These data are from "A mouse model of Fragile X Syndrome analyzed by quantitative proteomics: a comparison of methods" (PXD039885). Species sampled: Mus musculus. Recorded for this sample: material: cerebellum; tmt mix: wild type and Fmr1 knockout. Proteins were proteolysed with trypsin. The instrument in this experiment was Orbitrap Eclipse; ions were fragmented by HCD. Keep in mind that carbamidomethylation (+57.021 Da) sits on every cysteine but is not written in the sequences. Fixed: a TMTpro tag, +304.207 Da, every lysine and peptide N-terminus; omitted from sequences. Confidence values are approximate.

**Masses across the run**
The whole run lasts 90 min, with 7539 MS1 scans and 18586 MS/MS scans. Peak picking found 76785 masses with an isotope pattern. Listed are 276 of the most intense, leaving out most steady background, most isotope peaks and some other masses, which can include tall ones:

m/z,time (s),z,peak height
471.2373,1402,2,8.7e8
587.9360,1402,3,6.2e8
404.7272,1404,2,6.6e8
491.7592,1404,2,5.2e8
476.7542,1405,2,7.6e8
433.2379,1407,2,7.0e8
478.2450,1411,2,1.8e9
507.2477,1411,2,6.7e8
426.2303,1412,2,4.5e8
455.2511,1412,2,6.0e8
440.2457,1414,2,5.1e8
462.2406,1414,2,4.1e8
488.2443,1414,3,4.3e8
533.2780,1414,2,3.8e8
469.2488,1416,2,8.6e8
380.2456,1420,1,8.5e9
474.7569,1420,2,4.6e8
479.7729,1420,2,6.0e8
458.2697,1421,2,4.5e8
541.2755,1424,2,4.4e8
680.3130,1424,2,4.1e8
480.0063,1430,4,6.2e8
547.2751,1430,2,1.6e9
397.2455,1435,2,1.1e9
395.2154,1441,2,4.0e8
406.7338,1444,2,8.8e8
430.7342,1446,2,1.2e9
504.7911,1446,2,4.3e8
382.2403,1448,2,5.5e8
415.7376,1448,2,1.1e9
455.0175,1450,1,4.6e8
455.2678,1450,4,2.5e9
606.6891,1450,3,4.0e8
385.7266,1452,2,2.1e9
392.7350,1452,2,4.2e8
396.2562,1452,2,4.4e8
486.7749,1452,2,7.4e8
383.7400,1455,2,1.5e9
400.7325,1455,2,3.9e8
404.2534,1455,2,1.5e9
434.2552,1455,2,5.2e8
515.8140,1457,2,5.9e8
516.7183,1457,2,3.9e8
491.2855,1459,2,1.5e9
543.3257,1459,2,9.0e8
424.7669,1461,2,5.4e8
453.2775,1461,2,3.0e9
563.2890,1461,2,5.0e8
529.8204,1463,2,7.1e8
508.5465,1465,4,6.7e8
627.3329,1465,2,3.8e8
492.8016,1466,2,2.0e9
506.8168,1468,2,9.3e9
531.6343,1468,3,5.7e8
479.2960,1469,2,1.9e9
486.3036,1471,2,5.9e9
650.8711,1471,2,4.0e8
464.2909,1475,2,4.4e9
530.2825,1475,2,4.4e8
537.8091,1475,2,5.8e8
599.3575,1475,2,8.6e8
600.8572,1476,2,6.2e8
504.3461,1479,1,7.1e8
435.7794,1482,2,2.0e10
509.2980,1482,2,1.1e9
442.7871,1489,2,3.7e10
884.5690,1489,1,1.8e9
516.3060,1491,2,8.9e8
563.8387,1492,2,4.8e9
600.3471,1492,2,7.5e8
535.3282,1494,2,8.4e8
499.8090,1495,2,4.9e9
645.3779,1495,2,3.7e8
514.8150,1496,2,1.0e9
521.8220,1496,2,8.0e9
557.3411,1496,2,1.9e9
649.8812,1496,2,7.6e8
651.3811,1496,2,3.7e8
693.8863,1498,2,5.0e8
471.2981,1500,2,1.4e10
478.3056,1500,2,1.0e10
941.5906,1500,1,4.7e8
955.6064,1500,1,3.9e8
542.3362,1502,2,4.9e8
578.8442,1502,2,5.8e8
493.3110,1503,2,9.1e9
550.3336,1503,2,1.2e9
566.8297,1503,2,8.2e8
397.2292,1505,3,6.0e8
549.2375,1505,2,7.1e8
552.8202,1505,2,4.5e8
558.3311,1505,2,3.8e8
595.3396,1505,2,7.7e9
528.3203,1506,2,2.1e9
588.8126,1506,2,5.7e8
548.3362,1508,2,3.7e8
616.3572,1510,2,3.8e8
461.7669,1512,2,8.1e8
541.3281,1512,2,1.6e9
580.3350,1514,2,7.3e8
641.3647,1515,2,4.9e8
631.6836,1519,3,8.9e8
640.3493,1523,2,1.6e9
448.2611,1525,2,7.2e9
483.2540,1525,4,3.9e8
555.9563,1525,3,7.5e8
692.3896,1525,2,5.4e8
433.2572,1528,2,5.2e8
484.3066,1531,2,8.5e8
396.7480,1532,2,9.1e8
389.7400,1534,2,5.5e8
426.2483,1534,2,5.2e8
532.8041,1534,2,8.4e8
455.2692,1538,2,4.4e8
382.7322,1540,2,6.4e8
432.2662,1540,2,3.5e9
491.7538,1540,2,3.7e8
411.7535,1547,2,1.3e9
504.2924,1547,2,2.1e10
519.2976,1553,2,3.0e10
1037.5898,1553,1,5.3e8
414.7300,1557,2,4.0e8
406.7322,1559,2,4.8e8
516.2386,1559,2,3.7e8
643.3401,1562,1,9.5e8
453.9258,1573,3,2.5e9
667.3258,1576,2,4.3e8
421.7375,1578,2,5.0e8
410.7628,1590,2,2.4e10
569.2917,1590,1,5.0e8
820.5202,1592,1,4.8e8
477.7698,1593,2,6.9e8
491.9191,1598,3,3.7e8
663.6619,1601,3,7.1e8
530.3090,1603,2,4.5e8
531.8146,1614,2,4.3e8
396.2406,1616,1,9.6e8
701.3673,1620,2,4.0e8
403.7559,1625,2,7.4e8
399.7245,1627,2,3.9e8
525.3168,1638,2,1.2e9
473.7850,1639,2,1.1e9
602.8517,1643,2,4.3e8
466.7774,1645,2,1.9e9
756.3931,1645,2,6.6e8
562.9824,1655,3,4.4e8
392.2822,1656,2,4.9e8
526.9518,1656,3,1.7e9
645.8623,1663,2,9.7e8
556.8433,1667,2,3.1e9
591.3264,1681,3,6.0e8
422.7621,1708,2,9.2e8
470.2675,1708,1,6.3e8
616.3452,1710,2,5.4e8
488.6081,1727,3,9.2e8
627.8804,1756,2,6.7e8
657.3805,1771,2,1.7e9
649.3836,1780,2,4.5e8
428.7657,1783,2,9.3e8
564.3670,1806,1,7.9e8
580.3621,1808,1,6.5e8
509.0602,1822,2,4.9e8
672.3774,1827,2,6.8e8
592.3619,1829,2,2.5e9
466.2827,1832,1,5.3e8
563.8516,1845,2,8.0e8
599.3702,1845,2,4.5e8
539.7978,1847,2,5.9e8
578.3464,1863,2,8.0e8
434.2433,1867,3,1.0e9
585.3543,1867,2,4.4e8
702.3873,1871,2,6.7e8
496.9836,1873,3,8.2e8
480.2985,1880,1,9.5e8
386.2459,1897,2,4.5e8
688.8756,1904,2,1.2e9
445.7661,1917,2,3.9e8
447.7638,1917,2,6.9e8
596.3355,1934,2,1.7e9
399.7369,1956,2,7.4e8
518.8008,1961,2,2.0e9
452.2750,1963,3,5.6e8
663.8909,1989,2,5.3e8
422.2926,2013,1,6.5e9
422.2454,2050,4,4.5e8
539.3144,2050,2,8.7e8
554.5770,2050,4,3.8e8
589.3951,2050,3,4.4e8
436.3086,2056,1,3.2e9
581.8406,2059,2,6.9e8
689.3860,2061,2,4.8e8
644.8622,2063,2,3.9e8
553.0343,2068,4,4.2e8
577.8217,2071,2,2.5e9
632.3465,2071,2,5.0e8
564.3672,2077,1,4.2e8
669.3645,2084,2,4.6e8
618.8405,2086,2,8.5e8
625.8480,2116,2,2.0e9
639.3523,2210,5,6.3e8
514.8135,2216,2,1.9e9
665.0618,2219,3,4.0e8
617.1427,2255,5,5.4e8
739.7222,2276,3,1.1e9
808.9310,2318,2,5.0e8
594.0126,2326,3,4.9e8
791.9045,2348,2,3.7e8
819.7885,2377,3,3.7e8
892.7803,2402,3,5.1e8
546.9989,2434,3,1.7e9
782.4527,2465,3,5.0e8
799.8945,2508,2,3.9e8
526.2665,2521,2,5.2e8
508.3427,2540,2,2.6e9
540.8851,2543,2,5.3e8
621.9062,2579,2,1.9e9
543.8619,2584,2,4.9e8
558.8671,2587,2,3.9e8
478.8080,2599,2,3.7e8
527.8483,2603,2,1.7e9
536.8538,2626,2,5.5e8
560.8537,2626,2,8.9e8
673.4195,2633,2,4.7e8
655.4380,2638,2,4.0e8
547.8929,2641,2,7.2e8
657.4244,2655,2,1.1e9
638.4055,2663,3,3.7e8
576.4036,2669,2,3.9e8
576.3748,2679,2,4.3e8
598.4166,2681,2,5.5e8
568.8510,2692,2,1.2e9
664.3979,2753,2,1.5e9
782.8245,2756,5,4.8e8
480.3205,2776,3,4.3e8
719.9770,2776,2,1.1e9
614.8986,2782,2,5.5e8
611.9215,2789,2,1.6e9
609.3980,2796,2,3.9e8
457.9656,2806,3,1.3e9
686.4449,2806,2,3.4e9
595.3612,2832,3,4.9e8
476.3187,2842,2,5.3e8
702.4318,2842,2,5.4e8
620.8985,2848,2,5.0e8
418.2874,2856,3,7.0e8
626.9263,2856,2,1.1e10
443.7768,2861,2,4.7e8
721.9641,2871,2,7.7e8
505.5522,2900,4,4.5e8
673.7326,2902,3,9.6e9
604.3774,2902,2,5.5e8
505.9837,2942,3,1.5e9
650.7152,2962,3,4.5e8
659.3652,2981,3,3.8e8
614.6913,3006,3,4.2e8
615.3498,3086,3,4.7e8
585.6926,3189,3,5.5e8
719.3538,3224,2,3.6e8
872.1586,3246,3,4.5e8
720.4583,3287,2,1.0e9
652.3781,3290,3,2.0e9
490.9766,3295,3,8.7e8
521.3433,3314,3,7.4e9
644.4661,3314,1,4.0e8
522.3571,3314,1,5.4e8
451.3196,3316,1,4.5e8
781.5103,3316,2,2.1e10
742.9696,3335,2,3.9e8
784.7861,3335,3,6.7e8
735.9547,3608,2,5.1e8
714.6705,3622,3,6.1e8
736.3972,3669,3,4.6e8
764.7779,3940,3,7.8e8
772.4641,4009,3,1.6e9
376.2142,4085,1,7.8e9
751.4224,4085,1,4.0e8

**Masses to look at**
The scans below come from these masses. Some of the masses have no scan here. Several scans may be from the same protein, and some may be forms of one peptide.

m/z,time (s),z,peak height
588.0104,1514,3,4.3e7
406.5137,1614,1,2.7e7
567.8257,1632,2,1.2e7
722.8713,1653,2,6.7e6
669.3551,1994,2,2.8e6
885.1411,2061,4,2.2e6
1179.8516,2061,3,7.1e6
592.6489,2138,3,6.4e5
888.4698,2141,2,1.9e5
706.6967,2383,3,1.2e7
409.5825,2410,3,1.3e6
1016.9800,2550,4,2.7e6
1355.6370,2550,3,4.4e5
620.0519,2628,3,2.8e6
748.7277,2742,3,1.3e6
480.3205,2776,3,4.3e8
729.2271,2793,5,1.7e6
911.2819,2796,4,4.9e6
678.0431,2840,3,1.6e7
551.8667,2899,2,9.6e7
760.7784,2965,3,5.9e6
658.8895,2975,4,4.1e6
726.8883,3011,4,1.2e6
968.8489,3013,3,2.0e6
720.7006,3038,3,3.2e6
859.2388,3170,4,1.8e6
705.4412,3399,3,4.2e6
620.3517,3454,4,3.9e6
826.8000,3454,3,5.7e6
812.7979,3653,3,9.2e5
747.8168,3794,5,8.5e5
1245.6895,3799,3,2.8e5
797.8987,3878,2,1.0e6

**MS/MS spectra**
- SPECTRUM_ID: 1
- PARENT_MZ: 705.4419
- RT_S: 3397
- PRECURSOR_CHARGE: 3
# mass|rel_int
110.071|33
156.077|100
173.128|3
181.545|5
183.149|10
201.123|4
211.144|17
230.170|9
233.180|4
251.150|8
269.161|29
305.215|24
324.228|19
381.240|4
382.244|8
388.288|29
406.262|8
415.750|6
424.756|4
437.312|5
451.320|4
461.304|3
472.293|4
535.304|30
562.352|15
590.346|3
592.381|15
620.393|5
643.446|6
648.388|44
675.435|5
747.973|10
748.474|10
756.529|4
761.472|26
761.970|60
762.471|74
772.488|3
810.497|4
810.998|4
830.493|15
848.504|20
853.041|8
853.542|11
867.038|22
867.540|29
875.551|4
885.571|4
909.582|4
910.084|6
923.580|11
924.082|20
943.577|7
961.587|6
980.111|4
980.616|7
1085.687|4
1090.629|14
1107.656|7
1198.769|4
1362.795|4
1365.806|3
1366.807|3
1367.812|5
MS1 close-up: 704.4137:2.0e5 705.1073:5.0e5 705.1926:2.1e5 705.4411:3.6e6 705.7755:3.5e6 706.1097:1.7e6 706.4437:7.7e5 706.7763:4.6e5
What each peak is: 110.071 immonium H, 156.077 y1, 173.128 int. LS-28, 183.149 int. PL-28, 201.123 int. LS, 211.144 int. PL, 251.150 y2-18, 269.161 y2, 305.215 intact tag, 324.228 int. PLL, 382.244 y3, 406.262 b1, 437.312 int. PLLL, 535.304 b2, 562.352 int. EK, 592.381 y5, 620.393 a3, 643.446 int. KPL, 648.388 b3, 675.435 int. LEK, 756.529 int. KPLL, 761.472 b4, 761.970 b8(2+), 762.471 int. SLEK, 772.488 int. LEKP, 810.497 b9(2+), 810.998 b9(2+) iso1, 830.493 b5-18, 848.504 b5, 867.038 b10(2+), 867.540 b10(2+) iso1, 923.580 b11(2+), 924.082 b11(2+) iso1, 943.577 b6-18, 961.587 b6, 1090.629 b7
Best candidate: TEILSLEKPLLLH
Estimated probability: 0.99
From: NIF3-like protein 1 (Nif3l1, Q9EQ80)

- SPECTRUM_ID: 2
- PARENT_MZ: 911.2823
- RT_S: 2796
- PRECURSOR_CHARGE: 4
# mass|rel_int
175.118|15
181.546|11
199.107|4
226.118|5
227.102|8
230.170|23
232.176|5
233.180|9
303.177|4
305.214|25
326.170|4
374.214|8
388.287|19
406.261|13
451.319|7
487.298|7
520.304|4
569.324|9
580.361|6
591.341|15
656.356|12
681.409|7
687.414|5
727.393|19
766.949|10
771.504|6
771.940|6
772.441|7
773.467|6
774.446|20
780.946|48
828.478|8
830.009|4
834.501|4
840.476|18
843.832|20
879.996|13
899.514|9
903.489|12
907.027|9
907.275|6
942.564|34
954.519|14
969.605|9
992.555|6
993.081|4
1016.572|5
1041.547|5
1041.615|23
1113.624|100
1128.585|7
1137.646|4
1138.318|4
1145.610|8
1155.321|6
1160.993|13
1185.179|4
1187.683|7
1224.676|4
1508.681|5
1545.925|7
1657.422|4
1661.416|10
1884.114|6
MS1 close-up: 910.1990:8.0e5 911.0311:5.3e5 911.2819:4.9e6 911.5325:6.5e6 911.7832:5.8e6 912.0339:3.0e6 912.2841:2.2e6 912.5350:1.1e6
What each peak is: 175.118 y1, 199.107 int. PT, 226.118 int. PQ, 303.177 y2, 305.214 intact tag, 374.214 y3, 406.261 b1, 487.298 y4, 569.324 b2, 656.356 b3, 687.414 y6, 727.393 b4, 771.504 int. PQLK, 771.940 b9-18(2+), 772.441 b9-18(2+) iso1, 773.467 y11(2+), 774.446 y7, 780.946 b9(2+), 830.009 y12(2+), 840.476 b5, 843.832 b15(3+), 879.996 b11(2+), 903.489 y8, 907.027 prec-17(4+), 907.275 prec-17(4+) iso1, 942.564 y14(2+), 954.519 b6, 969.605 int. PTPQLK, 992.555 b13(2+), 993.081 y15(2+), 1016.572 y9, 1041.547 b7, 1041.615 y16(2+), 1113.624 y10, 1128.585 b8, 1545.925 y11, 1884.114 y14
Best candidate: TYSALNSSKPTPQLKPIESSILAQR
Estimated probability: 0.99
From: Ribosomal protein S6 kinase alpha-1 (Rps6ka1, P18653)

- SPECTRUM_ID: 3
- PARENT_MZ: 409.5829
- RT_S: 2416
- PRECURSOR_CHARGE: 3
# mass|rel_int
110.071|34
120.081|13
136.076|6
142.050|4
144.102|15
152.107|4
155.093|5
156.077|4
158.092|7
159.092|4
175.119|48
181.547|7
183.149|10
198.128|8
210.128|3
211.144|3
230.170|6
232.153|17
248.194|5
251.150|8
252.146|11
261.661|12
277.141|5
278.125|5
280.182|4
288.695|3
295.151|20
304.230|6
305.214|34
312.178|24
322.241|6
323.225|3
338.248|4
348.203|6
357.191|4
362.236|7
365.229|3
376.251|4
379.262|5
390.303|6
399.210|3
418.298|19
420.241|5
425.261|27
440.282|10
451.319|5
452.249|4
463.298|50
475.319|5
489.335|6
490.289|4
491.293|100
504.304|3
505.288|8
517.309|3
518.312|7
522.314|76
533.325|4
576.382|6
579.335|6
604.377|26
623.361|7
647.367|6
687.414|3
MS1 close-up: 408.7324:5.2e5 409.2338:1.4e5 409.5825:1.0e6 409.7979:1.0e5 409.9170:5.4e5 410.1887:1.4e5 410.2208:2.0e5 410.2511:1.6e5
What each peak is: 110.071 immonium H, 158.092 y1-17, 159.092 immonium W, 175.119 y1, 183.149 int. PL-28, 211.144 int. PL, 251.150 int. LH, 261.661 y4(2+), 295.151 y2-17, 305.214 intact tag, 312.178 y2, 348.203 int. PLH, 425.261 y3, 463.298 a1, 491.293 b1, 504.304 y4-18, 505.288 y4-17, 522.314 y4, 576.382 a2, 604.377 b2, 623.361 y5, 687.414 b3-18
Best candidate: WLTPLHR
Estimated probability: 0.99
From: Serine/threonine-protein phosphatase 6 regulatory ankyrin repeat subunit A (Ankrd28, Q505D1) (or a close relative)

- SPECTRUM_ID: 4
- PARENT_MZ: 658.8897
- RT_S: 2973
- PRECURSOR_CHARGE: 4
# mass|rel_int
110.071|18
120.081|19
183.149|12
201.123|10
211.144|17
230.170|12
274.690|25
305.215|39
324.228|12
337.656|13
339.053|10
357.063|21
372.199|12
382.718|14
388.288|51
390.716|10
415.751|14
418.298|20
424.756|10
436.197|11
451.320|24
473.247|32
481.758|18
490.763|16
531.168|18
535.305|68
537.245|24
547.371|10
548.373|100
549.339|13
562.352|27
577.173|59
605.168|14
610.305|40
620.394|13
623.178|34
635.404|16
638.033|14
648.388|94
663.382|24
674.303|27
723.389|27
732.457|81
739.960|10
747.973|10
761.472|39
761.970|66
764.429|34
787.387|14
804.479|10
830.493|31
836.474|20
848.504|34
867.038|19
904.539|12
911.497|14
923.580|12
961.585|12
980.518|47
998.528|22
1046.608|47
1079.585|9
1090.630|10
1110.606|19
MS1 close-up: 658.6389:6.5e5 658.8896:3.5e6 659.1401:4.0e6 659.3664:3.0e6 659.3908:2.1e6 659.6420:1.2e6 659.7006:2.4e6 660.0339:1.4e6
Relative to scan 1, the neutral mass is about 518.23 Da heavier. Recurring here: that scan's b3, b4, b5, b6, b7, b8(2+), b10(2+) and b11(2+). Shifted by that mass: that scan's y1 to 674.303 (y6 here), y2 to 787.387 (y7 here), y5 to 1110.606 (y10 here).
What each peak is: 110.071 immonium H, 305.215 intact tag, 324.228 int. PLL, 337.656 y6(2+), 372.199 y4-64, 436.197 y4, 473.247 y5-64, 535.305 b2, 537.245 y5, 610.305 y6-64, 620.394 a3, 648.388 b3, 674.303 y6, 723.389 y7-64, 761.472 b4, 761.970 b8(2+), 787.387 y7, 804.479 y12-64(2+), 830.493 b5-18, 836.474 y12(2+), 848.504 b5, 867.038 b10(2+), 923.580 b11(2+), 961.585 b6, 1046.608 y10-64, 1090.630 b7, 1110.606 y10
Best candidate: TEILSLEKPLLLHTGM(+15.99)GR
Estimated probability: 0.99
From: NIF3-like protein 1 (Nif3l1, Q9EQ80)
Likely co-fragmented peptide: IMNTFSVM(+15.99)PSPK (3+), giving 451.320 y1, 548.373 y2, 549.339 b2, 635.404 y3, 663.382 b3, 732.457 y4, 764.429 b4, 911.497 b5, 998.528 b6

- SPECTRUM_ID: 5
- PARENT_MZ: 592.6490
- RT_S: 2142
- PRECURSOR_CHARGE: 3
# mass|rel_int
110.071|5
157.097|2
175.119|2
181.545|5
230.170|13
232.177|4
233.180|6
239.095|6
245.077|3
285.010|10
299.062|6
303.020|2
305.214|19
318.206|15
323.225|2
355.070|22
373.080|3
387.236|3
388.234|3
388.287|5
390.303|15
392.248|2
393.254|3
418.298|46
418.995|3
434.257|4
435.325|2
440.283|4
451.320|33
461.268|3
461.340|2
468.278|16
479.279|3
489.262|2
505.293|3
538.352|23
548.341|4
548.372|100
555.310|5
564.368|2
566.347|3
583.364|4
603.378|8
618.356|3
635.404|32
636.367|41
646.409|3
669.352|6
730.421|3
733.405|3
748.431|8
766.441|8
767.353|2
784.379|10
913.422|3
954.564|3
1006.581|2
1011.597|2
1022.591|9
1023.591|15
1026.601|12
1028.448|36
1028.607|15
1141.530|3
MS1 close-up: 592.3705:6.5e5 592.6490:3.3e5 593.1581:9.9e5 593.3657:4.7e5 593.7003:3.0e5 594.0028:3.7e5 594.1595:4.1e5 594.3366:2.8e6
What each peak is: 305.214 intact tag, 318.206 y3(2+), 440.283 a1, 451.320 y1, 468.278 b1, 538.352 y2, 555.310 b2, 635.404 y3, 669.352 b3, 767.353 b4-17, 784.379 b4, 913.422 b5, 1028.448 b6, 1141.530 b7
Best candidate: YSNDEDLPSK
Estimated probability: 0.99
From: Allograft inflammatory factor 1 (Aif1, O70200)

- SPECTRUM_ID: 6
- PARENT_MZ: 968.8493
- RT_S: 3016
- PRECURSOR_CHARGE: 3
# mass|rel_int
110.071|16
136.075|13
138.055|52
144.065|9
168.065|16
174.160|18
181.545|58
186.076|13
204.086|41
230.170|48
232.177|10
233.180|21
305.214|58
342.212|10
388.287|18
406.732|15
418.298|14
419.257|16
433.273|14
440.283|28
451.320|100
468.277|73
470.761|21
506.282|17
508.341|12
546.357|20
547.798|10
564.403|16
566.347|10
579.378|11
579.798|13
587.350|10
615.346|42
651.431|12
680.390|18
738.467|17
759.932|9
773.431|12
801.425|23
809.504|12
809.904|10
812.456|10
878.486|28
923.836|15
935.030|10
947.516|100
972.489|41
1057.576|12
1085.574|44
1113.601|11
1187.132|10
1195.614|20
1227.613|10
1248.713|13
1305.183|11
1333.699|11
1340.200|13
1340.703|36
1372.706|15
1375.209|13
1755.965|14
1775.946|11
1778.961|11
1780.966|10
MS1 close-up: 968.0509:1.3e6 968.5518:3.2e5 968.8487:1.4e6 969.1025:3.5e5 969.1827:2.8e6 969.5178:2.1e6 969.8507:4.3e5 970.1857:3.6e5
What each peak is: 136.075 immonium Y, 305.214 intact tag, 440.283 a1, 451.320 y1, 468.277 b1, 566.347 y2, 587.350 a2, 615.346 b2, 680.390 y3, 759.932 y11(2+), 773.431 a3, 801.425 b3, 947.516 prec-64(3+), 972.489 b5, 1057.576 a6, 1085.574 b6, 1227.613 b19(2+), 1248.713 y9, 1755.965 y14-64
Best candidate: YFWGNLPGM(+15.99)NRPLASTVNDK
Estimated probability: 0.98
From: DNA (cytosine-5)-methyltransferase 3A (Dnmt3a, O88508)

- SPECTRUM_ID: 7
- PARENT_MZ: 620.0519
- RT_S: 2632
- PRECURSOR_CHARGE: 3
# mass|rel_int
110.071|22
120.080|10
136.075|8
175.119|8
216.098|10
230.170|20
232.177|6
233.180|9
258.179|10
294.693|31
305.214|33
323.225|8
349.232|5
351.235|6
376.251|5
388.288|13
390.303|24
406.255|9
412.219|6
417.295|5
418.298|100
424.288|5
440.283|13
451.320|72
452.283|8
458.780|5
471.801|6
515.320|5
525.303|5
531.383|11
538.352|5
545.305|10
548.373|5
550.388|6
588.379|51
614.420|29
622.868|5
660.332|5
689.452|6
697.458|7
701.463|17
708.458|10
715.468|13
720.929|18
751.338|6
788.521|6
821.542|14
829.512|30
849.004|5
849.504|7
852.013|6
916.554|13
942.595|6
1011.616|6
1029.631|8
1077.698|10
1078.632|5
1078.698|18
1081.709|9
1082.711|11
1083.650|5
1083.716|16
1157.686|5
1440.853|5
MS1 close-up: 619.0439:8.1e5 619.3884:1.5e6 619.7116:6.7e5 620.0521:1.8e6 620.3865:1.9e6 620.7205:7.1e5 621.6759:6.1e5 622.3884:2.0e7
What each peak is: 110.071 immonium H, 216.098 int. TN, 294.693 y2(2+), 305.214 intact tag, 351.235 y3(2+), 390.303 a1, 412.219 int. PVTN, 418.298 b1, 451.320 y1, 458.780 y5(2+), 515.320 y6(2+), 525.303 int. PVTNL, 588.379 y2, 614.420 b3, 622.868 y8(2+), 697.458 b4-18, 701.463 y3, 715.468 b4, 720.929 y10(2+), 829.512 b5, 916.554 y5, 942.595 b6, 1011.616 b7-18, 1029.631 b7, 1157.686 b8, 1440.853 y10
Best candidate: IPVTNLSQLHK
Estimated probability: 0.99
From: Receptor-type tyrosine-protein phosphatase eta (Ptprj, Q64455)

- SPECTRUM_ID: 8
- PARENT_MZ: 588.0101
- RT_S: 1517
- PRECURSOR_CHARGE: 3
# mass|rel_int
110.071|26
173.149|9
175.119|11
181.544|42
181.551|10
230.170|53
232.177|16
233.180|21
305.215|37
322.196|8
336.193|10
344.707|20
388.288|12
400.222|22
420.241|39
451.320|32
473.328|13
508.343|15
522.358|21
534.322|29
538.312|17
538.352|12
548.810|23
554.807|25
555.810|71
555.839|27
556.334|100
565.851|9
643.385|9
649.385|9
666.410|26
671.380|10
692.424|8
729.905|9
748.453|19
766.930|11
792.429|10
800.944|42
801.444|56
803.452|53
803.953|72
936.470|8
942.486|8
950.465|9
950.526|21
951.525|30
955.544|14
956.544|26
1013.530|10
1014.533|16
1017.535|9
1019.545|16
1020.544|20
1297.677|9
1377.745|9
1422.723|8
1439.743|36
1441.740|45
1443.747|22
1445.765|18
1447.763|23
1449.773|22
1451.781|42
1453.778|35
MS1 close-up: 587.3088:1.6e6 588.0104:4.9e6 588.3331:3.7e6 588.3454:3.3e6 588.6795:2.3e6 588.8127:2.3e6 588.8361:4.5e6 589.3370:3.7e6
What each peak is: 305.215 intact tag, 420.241 b1, 451.320 y1, 538.352 y2, 548.810 b4(2+), 649.385 y3-17, 666.410 y3
Best candidate: DEKDQSK
Estimated probability: 0.90
From: Heterochromatin protein 1-binding protein 3 (Hp1bp3, Q3TEA8)

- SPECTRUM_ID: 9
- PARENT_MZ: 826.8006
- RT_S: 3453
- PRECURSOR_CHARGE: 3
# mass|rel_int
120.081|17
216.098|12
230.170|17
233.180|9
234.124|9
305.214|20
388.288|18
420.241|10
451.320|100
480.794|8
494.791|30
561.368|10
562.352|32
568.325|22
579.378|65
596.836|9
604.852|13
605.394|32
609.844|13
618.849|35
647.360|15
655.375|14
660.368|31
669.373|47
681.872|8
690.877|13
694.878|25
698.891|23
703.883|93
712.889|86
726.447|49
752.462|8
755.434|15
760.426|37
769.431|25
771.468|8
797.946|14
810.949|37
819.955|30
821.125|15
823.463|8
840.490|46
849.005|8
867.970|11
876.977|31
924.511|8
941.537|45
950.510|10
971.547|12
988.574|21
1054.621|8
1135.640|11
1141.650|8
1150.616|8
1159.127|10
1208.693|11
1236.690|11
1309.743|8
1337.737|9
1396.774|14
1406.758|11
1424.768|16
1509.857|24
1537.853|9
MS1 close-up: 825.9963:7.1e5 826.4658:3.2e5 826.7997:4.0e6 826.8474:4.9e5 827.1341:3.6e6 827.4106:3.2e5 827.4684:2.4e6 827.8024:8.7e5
What each peak is: 120.081 immonium F, 216.098 int. TN, 305.214 intact tag, 420.241 b1, 451.320 y1, 494.791 b6(2+), 561.368 y2-18, 562.352 y2-17, 568.325 b7(2+), 579.378 y2, 609.844 b8-18(2+), 618.849 b8(2+), 660.368 b9-18(2+), 669.373 b9(2+), 703.883 b10-18(2+), 712.889 b10(2+), 726.447 y3, 760.426 b11-18(2+), 769.431 b11(2+), 771.468 b4-17, 810.949 b12-18(2+), 819.955 b12(2+), 821.125 prec-17(3+), 823.463 y4-17, 840.490 y4, 867.970 b13-18(2+), 876.977 b13(2+), 924.511 y5-17, 941.537 y5, 950.510 b14(2+), 971.547 b6-17, 988.574 b6, 1054.621 y6, 1135.640 b7, 1141.650 y7, 1208.693 a8, 1236.690 b8, 1309.743 a9, 1337.737 b9, 1396.774 a10, 1406.758 b10-18, 1424.768 b10, 1509.857 a11, 1537.853 b11
Best candidate: DRLVAEFTTSLTNFQK
Estimated probability: 0.99
From: Syntaxin-7 (Stx7, O70439)

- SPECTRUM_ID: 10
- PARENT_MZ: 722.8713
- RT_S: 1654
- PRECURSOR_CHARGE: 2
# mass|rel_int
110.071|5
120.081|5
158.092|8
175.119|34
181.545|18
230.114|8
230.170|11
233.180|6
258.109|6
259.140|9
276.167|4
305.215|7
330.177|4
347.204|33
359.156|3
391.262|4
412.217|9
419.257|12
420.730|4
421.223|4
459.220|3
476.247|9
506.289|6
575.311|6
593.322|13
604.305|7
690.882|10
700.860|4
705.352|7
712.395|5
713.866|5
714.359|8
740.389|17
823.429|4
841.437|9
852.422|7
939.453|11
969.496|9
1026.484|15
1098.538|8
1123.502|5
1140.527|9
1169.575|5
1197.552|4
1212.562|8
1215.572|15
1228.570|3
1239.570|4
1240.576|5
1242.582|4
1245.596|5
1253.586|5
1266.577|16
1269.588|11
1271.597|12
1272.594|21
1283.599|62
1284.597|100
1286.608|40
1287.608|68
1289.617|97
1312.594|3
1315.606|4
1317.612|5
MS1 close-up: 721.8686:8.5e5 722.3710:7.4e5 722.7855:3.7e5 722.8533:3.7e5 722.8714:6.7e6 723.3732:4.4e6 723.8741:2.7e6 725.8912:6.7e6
What each peak is: 120.081 immonium F, 158.092 y1-17, 175.119 y1, 259.140 y2-17, 276.167 y2, 305.215 intact tag, 330.177 y3-17, 347.204 y3, 359.156 int. TQE, 391.262 a1, 419.257 b1, 459.220 y4-17, 476.247 y4, 506.289 b2, 575.311 b3-18, 593.322 b3, 604.305 y5, 705.352 y6, 712.395 a4, 713.866 prec-18(2+), 714.359 prec-17(2+), 740.389 b4, 823.429 b5-18, 841.437 b5, 852.422 y7, 939.453 y8, 969.496 b6, 1026.484 y9, 1098.538 b7, 1169.575 b8, 1253.586 b9-17
Best candidate: NSSFTQEATR
Estimated probability: 0.99
From: Tyrosine-protein phosphatase non-receptor type 4 (Ptpn4, Q9WU22)

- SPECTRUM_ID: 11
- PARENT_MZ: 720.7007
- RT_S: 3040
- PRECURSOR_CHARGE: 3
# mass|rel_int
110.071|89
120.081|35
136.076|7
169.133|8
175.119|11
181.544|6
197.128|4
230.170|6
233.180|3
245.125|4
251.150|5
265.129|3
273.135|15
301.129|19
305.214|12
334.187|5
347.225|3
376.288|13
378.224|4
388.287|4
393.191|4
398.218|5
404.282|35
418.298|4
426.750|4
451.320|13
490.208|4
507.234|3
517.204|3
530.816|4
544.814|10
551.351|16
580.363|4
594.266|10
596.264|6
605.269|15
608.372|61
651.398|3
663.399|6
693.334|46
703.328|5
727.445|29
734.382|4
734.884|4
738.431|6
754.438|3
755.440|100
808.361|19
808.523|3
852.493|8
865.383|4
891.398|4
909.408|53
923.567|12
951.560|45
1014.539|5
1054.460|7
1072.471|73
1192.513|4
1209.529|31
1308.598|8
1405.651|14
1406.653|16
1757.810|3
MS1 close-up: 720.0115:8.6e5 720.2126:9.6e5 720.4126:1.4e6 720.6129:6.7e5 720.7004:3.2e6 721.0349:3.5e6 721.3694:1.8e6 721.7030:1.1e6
What each peak is: 110.071 immonium H, 120.081 immonium F, 136.076 immonium Y, 169.133 int. PV-28, 175.119 y1, 197.128 int. PV, 245.125 y2-17, 273.135 int. HY-28, 301.129 int. HY, 305.214 intact tag, 334.187 int. PVH, 376.288 a1, 393.191 y3, 404.282 b1, 490.208 y4-17, 507.234 y4, 517.204 int. HYTD, 544.814 b7(2+), 551.351 b2, 594.266 y5, 596.264 y10-18(2+), 605.269 y10(2+), 608.372 b3, 693.334 y6, 703.328 y12(2+), 727.445 a4, 734.382 b10(2+), 734.884 b10(2+) iso1, 755.440 b4, 808.361 y7, 852.493 b5, 891.398 y8-18, 909.408 y8, 923.567 a6, 951.560 b6, 1054.460 y9-18, 1072.471 y9, 1192.513 y10-17, 1209.529 y10, 1308.598 y11, 1405.651 y12, 1406.653 y12 iso1
Best candidate: VFGFPVHYTDVSNMSR
Estimated probability: 0.99
From: DNA (cytosine-5)-methyltransferase 3A (Dnmt3a, O88508)

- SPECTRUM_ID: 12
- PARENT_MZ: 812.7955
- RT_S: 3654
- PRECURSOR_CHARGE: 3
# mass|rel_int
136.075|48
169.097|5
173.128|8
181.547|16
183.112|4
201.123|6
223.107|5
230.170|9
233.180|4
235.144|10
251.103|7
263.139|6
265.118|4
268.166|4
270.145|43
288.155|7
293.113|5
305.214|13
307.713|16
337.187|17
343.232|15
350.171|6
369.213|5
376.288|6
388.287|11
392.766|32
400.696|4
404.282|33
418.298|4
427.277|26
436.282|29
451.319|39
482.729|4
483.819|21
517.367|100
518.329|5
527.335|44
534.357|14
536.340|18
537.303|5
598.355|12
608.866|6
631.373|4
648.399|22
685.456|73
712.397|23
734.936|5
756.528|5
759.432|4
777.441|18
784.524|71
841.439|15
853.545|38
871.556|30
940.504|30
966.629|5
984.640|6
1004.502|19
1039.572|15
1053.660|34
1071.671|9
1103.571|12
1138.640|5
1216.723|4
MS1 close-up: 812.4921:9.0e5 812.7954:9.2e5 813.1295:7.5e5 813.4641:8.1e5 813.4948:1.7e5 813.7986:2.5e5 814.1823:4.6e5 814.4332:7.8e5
What each peak is: 136.075 immonium Y, 169.097 int. PA, 173.128 int. SI-28, 183.112 int. SI-18, 201.123 int. SI, 223.107 int. SY-28, 235.144 int. YV-28, 251.103 int. SY, 263.139 int. YV, 265.118 int. YE-28, 268.166 int. PAV, 270.145 int. SIS-18, 288.155 int. SIS, 293.113 int. YE, 305.214 intact tag, 350.171 int. SYV, 376.288 a1, 404.282 b1, 451.319 y1, 517.367 b2, 534.357 y2-64, 598.355 y2, 648.399 y3-64, 685.456 b4, 712.397 y3, 756.528 a5, 777.441 y4-64, 784.524 b5, 841.439 y4, 853.545 b6-18, 871.556 b6, 940.504 y5-64, 966.629 b7-18, 984.640 b7, 1004.502 y5, 1039.572 y6-64, 1053.660 b8-18, 1071.671 b8, 1103.571 y6, 1138.640 y7-64, 1216.723 b9-18
Best candidate: VIPAVSISYVVYENM(+15.99)K
Estimated probability: 0.99
From: Mitochondrial adenyl nucleotide antiporter SLC25A23 (Slc25a23, Q6GQS1)

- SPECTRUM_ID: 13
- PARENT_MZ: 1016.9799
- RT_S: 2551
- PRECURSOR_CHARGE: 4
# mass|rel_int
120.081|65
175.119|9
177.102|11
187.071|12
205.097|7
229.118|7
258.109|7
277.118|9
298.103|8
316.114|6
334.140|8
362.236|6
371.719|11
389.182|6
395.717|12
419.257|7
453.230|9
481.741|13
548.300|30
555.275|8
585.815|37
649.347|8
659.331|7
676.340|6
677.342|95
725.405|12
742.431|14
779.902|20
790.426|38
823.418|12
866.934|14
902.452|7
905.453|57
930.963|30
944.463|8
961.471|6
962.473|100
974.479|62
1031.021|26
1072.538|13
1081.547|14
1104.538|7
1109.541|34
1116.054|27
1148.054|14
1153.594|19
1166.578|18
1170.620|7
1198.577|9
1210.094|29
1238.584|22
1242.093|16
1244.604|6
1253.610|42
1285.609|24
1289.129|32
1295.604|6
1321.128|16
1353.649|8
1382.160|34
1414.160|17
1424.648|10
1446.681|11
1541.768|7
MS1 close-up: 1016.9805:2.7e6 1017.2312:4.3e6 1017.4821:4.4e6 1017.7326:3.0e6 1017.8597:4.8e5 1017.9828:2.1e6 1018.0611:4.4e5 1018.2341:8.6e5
What each peak is: 120.081 immonium F, 175.119 y1, 177.102 int. GF-28, 187.071 int. GE, 205.097 int. GF, 229.118 int. LD, 258.109 int. GEA, 277.118 int. FE, 298.103 int. GEE-18, 316.114 int. GEE, 334.140 int. GFE, 362.236 b1, 371.719 y6(2+), 389.182 int. PYQ, 419.257 b2, 548.300 b3, 585.815 y10(2+), 649.347 a4, 659.331 b4-18, 677.342 b4, 725.405 y6-17, 742.431 y6, 779.902 y13(2+), 790.426 b5, 823.418 y14(2+), 866.934 y15(2+), 902.452 y16(2+), 905.453 b6, 930.963 y17(2+), 944.463 b7-18, 962.473 b7, 974.479 y18(2+), 1031.021 y19(2+), 1072.538 y20-64(2+), 1081.547 a8, 1104.538 y20(2+), 1109.541 b8, 1116.054 y21-64(2+), 1148.054 y21(2+), 1153.594 y10-17, 1166.578 y22-64(2+), 1170.620 y10, 1198.577 y22(2+), 1210.094 y23-64(2+), 1238.584 b9, 1242.093 y23(2+), 1253.610 y24-64(2+), 1285.609 y24(2+), 1289.129 y25-64(2+), 1295.604 b10, 1321.128 y25(2+), 1382.160 y27-64(2+), 1414.160 y27(2+), 1424.648 b11, 1541.768 y13-17
Best candidate: GGEELDGFEGEASSTSM(+15.99)ISGASSPYQPTTEPVSQRR
Estimated probability: 0.99
From: CKLF-like MARVEL transmembrane domain-containing protein 4 (Cmtm4, Q8CJ61)

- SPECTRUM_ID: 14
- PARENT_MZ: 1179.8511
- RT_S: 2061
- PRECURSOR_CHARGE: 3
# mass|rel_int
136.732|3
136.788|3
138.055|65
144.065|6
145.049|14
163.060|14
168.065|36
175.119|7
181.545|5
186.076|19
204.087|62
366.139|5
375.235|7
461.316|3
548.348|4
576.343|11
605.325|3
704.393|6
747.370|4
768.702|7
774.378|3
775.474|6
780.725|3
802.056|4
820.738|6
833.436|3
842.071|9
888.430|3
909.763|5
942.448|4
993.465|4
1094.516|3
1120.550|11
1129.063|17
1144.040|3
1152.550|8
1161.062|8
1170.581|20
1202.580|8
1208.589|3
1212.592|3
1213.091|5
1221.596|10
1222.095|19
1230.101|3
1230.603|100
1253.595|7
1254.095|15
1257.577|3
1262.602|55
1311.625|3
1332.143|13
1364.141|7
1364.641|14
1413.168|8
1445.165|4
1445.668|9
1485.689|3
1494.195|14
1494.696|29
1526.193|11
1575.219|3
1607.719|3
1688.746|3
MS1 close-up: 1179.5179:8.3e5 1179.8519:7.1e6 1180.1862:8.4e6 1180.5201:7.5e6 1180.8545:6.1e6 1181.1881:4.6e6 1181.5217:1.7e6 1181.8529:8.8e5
What each peak is: 138.055 HexNAc fragment, 144.065 HexNAc fragment, 168.065 HexNAc-2H2O, 175.119 y1, 186.076 HexNAc-H2O, 204.087 HexNAc, 366.139 HexHexNAc, 375.235 y3, 461.316 b1, 548.348 a2, 576.343 b2, 605.325 y5, 704.393 y6, 774.378 Y0(3+), 833.436 y7, 842.071 Y1(3+), 909.763 Y2(3+), 993.465 y8, 1094.516 y9, 1161.062 Y0(2+), 1257.577 y10, 1262.602 Y1(2+), 1311.625 b9-17, 1364.141 Y2(2+), 1364.641 Y2(2+) iso1, 1445.165 Y3(2+), 1445.668 Y3(2+) iso1, 1526.193 Y4(2+)
Best candidate: RDAM(+15.99)VGN(+1216.42)YTCEVTELSR
Estimated probability: 0.90
From: Leukocyte surface antigen CD47 (Cd47, Q61735)

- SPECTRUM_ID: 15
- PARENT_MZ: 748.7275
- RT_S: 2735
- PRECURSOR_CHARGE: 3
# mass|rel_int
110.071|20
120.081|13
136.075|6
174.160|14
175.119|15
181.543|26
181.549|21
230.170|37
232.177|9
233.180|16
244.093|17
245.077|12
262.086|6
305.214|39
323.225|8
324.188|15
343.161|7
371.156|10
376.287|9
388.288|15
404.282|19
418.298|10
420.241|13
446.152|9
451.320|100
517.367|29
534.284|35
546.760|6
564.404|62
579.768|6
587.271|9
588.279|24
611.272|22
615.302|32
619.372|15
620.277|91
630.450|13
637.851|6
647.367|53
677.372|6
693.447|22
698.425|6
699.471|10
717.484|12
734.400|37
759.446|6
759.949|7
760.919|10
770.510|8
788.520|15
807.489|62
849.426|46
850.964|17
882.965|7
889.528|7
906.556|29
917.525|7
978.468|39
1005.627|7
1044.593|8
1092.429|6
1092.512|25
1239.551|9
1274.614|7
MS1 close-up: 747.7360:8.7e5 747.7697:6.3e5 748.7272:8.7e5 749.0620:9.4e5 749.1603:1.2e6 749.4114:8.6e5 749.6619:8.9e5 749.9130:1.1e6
What each peak is: 244.093 int. EN, 245.077 int. DE, 262.086 int. NM(+15.99), 305.214 intact tag, 343.161 int. VNE, 420.241 b1, 446.152 int. SDEN, 451.320 y1, 534.284 b2, 564.404 y2, 619.372 a3, 647.367 b3, 693.447 y3, 734.400 b4, 807.489 y4, 849.426 b5, 889.528 y5-17, 906.556 y5, 978.468 b6, 1005.627 y6, 1092.512 b7, 1239.551 b8, 1274.614 b9-64
Best candidate: DNISDENM(+15.99)VVNELK
Estimated probability: 0.99
From: Acetyl-coenzyme A synthetase 2-like, mitochondrial (Acss1, Q99NB1)

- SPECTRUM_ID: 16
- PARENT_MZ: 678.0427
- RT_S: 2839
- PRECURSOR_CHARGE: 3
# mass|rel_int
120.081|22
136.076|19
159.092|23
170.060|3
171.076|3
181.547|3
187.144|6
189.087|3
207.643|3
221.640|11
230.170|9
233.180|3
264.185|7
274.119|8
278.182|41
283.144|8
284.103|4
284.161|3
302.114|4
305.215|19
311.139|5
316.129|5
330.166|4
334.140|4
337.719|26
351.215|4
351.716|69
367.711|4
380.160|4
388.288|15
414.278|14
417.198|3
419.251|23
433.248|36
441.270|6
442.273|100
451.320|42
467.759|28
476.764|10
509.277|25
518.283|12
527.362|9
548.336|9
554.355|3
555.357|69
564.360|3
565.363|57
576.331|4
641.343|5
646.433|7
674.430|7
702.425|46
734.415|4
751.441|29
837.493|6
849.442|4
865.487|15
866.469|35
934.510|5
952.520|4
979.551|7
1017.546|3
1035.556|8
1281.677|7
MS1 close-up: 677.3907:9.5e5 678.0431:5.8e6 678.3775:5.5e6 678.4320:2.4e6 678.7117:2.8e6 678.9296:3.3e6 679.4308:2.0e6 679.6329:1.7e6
What each peak is: 120.081 immonium F, 136.076 immonium Y, 159.092 immonium W, 171.076 int. ST-18, 189.087 int. ST, 221.640 b1(2+), 274.119 int. DW-28, 278.182 b2(2+), 283.144 int. FY-28, 302.114 int. DW, 305.215 intact tag, 311.139 int. FY, 330.166 int. TID, 351.716 b3(2+), 367.711 y3-17(2+), 414.278 a1, 417.198 int. STID, 433.248 b4(2+), 442.273 b1, 451.320 y1, 467.759 b5-18(2+), 476.764 b5(2+), 518.283 b6-18(2+), 527.362 a2, 548.336 y2-17, 555.357 b2, 565.363 y2, 641.343 b8(2+), 674.430 a3, 702.425 b3, 734.415 y3-17, 751.441 y3, 837.493 a4, 849.442 y4-17, 865.487 b4, 866.469 y4, 934.510 b5-18, 952.520 b5, 979.551 y5, 1035.556 b6-18, 1281.677 b8
Best candidate: HIFYSTIDWNK
Estimated probability: 0.99
From: Ribosomal protein S6 kinase alpha-1 (Rps6ka1, P18653)

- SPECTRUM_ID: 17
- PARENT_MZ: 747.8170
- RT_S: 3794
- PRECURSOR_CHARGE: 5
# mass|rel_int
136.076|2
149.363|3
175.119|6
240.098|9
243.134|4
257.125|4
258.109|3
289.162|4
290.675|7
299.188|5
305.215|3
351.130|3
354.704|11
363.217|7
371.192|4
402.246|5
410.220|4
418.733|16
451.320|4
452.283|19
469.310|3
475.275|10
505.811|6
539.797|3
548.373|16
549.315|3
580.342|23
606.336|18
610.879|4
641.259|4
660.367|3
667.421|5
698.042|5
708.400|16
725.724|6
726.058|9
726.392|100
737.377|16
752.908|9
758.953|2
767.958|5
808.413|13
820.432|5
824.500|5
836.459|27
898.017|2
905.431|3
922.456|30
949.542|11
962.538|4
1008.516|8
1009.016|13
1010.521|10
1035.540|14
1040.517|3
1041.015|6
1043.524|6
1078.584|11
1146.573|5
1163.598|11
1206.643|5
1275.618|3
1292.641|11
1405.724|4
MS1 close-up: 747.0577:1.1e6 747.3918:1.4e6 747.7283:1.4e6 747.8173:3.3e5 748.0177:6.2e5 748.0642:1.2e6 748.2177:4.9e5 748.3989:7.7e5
What each peak is: 136.076 immonium Y, 305.215 intact tag, 451.320 y1, 505.811 b4(2+), 548.373 y2, 610.879 b6(2+), 667.421 b7(2+), 758.953 b10-18(2+), 767.958 b10(2+), 824.500 b11(2+), 898.017 b12(2+), 962.538 b13(2+)
Best candidate: SGEKPLLGGSLM(+15.99)EYAILSAIAAM(+15.99)NEPK
Estimated probability: 0.90
From: Heterochromatin protein 1-binding protein 3 (Hp1bp3, Q3TEA8)

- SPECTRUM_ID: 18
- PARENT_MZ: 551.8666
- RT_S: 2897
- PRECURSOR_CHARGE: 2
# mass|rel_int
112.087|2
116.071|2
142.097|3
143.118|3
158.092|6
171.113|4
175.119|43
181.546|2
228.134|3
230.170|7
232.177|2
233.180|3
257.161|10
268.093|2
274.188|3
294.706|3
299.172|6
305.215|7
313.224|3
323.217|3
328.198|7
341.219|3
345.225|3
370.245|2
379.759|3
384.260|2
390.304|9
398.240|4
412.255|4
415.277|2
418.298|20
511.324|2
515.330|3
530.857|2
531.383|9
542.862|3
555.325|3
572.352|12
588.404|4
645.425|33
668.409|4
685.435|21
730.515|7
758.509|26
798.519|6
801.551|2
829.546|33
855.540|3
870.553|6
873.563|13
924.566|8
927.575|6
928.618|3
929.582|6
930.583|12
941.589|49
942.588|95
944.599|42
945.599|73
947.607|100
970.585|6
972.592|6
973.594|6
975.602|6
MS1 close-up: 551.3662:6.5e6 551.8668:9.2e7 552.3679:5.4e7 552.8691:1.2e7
What each peak is: 112.087 immonium R-17, 158.092 y1-17, 175.119 y1, 228.134 int. LGG, 257.161 y2-17, 274.188 y2, 299.172 int. GGLA, 305.215 intact tag, 328.198 y3-17, 341.219 int. LGGL, 345.225 y3, 390.304 a1, 418.298 b1, 515.330 y5, 531.383 b2, 542.862 prec-18(2+), 555.325 y6-17, 572.352 y6, 588.404 b3, 645.425 b4, 668.409 y7-17, 685.435 y7, 730.515 a5, 758.509 b5, 801.551 a6, 829.546 b6, 928.618 b7
Best candidate: LLGGLAVR
Estimated probability: 0.99
From: Small ribosomal subunit protein uS3 (Rps3, P62908)

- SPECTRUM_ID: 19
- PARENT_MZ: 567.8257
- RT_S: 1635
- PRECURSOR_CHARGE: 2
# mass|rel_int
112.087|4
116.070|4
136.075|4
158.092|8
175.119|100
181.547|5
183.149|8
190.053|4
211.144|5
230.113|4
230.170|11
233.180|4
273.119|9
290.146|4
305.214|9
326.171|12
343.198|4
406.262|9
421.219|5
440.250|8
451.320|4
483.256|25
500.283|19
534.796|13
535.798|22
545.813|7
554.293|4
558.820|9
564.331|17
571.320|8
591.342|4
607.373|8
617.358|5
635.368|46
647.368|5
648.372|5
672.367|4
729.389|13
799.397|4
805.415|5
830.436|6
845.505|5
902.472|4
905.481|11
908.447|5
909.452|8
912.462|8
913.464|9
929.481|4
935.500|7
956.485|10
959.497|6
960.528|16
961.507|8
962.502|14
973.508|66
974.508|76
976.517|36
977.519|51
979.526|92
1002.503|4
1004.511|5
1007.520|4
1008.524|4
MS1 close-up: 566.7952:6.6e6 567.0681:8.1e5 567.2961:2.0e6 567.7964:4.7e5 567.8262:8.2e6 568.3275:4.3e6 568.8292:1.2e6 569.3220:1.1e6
What each peak is: 112.087 immonium R-17, 158.092 y1-17, 175.119 y1, 230.113 int. GTA, 273.119 y2-17, 290.146 y2, 305.214 intact tag, 326.171 int. PLD, 406.262 b1, 483.256 y4-17, 500.283 y4, 554.293 y5-17, 558.820 prec-18(2+), 564.331 b3, 571.320 y5, 607.373 a4, 617.358 b4-18, 635.368 b4, 672.367 y6, 729.389 y7, 845.505 b6, 960.528 b7
Best candidate: TGTAPLDR
Estimated probability: 0.99
From: Mitochondrial adenyl nucleotide antiporter SLC25A23 (Slc25a23, Q6GQS1) (or a close relative)

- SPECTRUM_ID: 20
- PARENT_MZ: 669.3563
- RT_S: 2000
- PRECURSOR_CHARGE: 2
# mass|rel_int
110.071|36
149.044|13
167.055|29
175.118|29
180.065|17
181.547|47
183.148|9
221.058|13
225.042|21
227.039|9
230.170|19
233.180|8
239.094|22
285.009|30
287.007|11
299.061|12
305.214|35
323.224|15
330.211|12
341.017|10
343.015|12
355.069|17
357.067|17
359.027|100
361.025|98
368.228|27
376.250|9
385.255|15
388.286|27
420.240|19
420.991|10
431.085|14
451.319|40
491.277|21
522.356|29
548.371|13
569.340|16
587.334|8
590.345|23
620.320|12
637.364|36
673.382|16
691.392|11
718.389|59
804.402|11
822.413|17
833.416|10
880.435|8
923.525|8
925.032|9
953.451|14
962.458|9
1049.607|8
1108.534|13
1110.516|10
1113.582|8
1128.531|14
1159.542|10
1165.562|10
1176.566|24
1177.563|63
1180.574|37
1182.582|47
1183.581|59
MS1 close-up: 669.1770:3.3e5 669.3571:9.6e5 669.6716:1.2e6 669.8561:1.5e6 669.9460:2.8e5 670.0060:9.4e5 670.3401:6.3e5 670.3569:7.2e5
What each peak is: 175.118 y1, 305.214 intact tag, 368.228 y3-17, 376.250 b1, 385.255 y3, 620.320 b3, 718.389 y6, 804.402 b5-18, 822.413 b5, 833.416 y7, 953.451 b6, 962.458 y8
Best candidate: AEDTTMPIR
Estimated probability: 0.90
From: Heterochromatin protein 1-binding protein 3 (Hp1bp3, Q3TEA8)

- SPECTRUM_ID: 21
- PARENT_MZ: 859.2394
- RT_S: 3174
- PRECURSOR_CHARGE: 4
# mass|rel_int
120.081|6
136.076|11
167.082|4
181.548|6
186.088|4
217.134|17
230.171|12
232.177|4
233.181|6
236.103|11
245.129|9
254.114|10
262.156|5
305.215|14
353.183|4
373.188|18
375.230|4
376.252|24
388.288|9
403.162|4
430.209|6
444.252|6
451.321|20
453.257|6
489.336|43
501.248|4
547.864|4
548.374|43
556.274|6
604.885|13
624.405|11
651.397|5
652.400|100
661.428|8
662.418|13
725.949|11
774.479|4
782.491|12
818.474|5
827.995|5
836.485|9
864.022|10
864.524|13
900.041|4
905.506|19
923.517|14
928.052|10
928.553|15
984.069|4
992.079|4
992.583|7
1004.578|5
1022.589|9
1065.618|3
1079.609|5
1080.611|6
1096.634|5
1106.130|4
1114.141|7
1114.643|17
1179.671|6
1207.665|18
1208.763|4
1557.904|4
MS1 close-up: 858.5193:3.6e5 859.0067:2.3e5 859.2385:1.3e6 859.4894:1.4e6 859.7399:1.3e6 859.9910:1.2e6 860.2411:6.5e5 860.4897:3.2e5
What each peak is: 120.081 immonium F, 136.076 immonium Y, 186.088 int. GQ, 217.134 int. PF-28, 245.129 int. PF, 305.215 intact tag, 373.188 int. QPF, 376.252 b1, 430.209 int. GQPF, 451.321 y1, 489.336 b2, 501.248 int. QPFQ, 547.864 y4(2+), 548.374 y2, 556.274 int. PSSVGQ, 604.885 y5(2+), 624.405 a3, 652.400 b3, 661.428 y6(2+), 662.418 y3, 725.949 y7(2+), 774.479 int. INKN, 782.491 y8(2+), 818.474 b5-18, 836.485 b5, 864.022 y9(2+), 864.524 y9(2+) iso1, 905.506 b6-18, 923.517 b6, 928.052 y11(2+), 928.553 y11(2+) iso1, 992.079 y12(2+), 992.583 y12(2+) iso1, 1004.578 b7-18, 1022.589 b7, 1065.618 y13(2+), 1079.609 b8, 1080.611 b8 iso1, 1114.141 y14(2+), 1114.643 y14(2+) iso1, 1179.671 a9, 1207.665 b9, 1208.763 y5
Best candidate: ALYPSSVGQPFQGAYLEINKNPK
Estimated probability: 0.99
From: Unconventional myosin-Ib (Myo1b, P46735)

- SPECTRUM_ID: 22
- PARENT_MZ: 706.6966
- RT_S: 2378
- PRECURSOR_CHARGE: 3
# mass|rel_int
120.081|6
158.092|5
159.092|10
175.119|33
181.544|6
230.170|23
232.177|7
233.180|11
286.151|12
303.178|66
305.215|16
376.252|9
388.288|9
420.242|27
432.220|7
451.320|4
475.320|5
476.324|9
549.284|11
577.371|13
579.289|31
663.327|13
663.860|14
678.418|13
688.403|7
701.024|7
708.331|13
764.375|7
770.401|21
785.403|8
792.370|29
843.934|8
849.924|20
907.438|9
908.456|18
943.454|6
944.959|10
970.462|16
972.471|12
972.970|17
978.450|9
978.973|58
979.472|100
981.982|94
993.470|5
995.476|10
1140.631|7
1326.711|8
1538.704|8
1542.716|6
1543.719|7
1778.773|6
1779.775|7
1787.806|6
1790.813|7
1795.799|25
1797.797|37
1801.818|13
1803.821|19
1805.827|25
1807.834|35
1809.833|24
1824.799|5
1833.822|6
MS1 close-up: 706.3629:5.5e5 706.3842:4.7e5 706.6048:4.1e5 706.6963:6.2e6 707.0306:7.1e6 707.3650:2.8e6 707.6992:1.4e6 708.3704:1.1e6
What each peak is: 120.081 immonium F, 158.092 y1-17, 159.092 immonium W, 175.119 y1, 286.151 y2-17, 303.178 y2, 305.215 intact tag, 420.242 b1, 432.220 y3, 549.284 b2, 579.289 y4, 663.327 b3, 663.860 y7(2+), 701.024 prec-17(3+), 708.331 y5, 764.375 a4, 770.401 b7(2+), 785.403 y9(2+), 792.370 b4, 843.934 b8(2+), 849.924 y10(2+), 908.456 b9(2+), 978.450 b5, 1140.631 y6, 1326.711 y7
Best candidate: DENEWKEFEQR
Estimated probability: 0.99
From: Protein CDV3 (Cdv3, Q4VAA2)

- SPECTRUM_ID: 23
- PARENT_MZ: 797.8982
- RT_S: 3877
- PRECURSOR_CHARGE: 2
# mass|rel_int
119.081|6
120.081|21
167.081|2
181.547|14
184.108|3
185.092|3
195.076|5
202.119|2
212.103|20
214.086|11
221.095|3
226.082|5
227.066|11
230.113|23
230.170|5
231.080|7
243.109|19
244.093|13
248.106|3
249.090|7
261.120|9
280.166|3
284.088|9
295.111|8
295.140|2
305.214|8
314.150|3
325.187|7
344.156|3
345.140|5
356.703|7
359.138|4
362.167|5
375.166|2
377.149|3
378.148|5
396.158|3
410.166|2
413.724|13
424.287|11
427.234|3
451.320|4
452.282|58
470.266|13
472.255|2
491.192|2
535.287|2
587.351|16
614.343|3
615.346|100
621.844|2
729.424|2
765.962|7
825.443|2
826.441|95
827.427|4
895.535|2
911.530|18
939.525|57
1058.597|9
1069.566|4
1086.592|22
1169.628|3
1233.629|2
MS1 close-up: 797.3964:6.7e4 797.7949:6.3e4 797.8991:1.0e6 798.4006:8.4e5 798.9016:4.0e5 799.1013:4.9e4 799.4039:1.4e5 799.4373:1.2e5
What each peak is: 120.081 immonium F, 184.108 int. PN-28, 202.119 int. TQ-28, 212.103 int. PN, 221.095 int. M(+15.99)T-28, 230.113 int. TQ, 231.080 int. M(+15.99)T-18, 243.109 y2-18, 244.093 y2-17, 249.090 int. M(+15.99)T, 261.120 y2, 295.111 int. FM(+15.99), 305.214 intact tag, 325.187 int. PNL, 344.156 y3-18, 345.140 y3-17, 359.138 int. M(+15.99)TQ-18, 362.167 y3, 375.166 int. YPN, 377.149 int. M(+15.99)TQ, 378.148 int. FM(+15.99)T-18, 396.158 int. FM(+15.99)T, 424.287 a1, 452.282 b1, 472.255 int. PNLF, 491.192 y4-18, 587.351 a2, 615.346 b2, 826.441 b4, 911.530 a5, 939.525 b5, 1058.597 a6, 1069.566 b6-17, 1086.592 b6, 1169.628 b7-64, 1233.629 b7
Best candidate: FYPNLFM(+15.99)TQN
Estimated probability: 0.99
From: Vacuolar protein-sorting-associated protein 36 (Vps36, Q91XD6)

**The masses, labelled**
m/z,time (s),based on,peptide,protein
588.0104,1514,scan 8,DEKDQSK,Hp1bp3
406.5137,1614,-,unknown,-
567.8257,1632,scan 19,TGTAPLDR,Slc25a23 (or a close relative)
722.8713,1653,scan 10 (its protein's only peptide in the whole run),NSSFTQEATR,Ptpn4 (rests on one peptide)
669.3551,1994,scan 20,AEDTTMPIR,Hp1bp3
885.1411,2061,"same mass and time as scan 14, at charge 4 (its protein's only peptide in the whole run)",RDAM(+15.99)VGN(+1216.42)YTCEVTELSR,Cd47 (rests on one peptide)
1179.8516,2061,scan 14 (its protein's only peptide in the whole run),RDAM(+15.99)VGN(+1216.42)YTCEVTELSR,Cd47 (rests on one peptide)
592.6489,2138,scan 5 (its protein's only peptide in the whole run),YSNDEDLPSK,Aif1 (rests on one peptide)
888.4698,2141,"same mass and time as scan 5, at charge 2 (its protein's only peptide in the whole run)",YSNDEDLPSK,Aif1 (rests on one peptide)
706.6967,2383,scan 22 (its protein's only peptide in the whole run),DENEWKEFEQR,Cdv3 (rests on one peptide)
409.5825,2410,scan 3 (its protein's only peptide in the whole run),WLTPLHR,Ankrd28 (or a close relative) (rests on one peptide)
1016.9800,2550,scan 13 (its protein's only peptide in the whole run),GGEELDGFEGEASSTSM(+15.99)ISGASSPYQPTTEPVSQRR,Cmtm4 (rests on one peptide)
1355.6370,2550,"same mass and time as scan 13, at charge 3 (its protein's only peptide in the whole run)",GGEELDGFEGEASSTSM(+15.99)ISGASSPYQPTTEPVSQRR,Cmtm4 (rests on one peptide)
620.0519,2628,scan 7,IPVTNLSQLHK,Ptprj
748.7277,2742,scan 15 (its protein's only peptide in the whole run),DNISDENM(+15.99)VVNELK,Acss1 (rests on one peptide)
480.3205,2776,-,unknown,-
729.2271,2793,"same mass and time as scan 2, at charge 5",TYSALNSSKPTPQLKPIESSILAQR,Rps6ka1
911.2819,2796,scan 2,TYSALNSSKPTPQLKPIESSILAQR,Rps6ka1
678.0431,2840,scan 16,HIFYSTIDWNK,Rps6ka1
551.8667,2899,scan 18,LLGGLAVR,Rps3
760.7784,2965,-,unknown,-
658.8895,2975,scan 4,TEILSLEKPLLLHTGM(+15.99)GR,Nif3l1
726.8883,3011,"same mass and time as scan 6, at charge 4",YFWGNLPGM(+15.99)NRPLASTVNDK,Dnmt3a
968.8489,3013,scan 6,YFWGNLPGM(+15.99)NRPLASTVNDK,Dnmt3a
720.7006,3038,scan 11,VFGFPVHYTDVSNMSR,Dnmt3a
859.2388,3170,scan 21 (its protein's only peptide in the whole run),ALYPSSVGQPFQGAYLEINKNPK,Myo1b (rests on one peptide)
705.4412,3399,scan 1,TEILSLEKPLLLH,Nif3l1
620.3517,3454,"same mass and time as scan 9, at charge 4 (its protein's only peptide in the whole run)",DRLVAEFTTSLTNFQK,Stx7 (rests on one peptide)
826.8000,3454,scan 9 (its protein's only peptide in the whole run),DRLVAEFTTSLTNFQK,Stx7 (rests on one peptide)
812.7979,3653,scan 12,VIPAVSISYVVYENM(+15.99)K,Slc25a23
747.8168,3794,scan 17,SGEKPLLGGSLM(+15.99)EYAILSAIAAM(+15.99)NEPK,Hp1bp3
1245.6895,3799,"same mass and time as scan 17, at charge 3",SGEKPLLGGSLM(+15.99)EYAILSAIAAM(+15.99)NEPK,Hp1bp3
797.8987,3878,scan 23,FYPNLFM(+15.99)TQN,Vps36

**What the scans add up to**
- Scans 1 and 4: 2 peptides of NIF3-like protein 1 (Nif3l1, Q9EQ80). These scans cover residues 234-251 of its 376 residues.
- Scans 2 and 16: 2 peptides of Ribosomal protein S6 kinase alpha-1 (Rps6ka1, P18653). These scans cover residues 307-317 and 690-714 of its 724 residues.
- Scans 6 and 11: 2 peptides of DNA (cytosine-5)-methyltransferase 3A (Dnmt3a, O88508). These scans cover residues 789-808 and 863-878 of its 908 residues.
- Scans 8, 17 and 20: 3 peptides of Heterochromatin protein 1-binding protein 3 (Hp1bp3, Q3TEA8). These scans cover residues 34-42, 119-125 and 331-357 of its 554 residues.
- Scans 12 and 19: 2 peptides of Mitochondrial adenyl nucleotide antiporter SLC25A23 (Slc25a23, Q6GQS1). These scans cover residues 200-207 and 444-459 of its 467 residues. 1 of the peptides could also come from a close relative.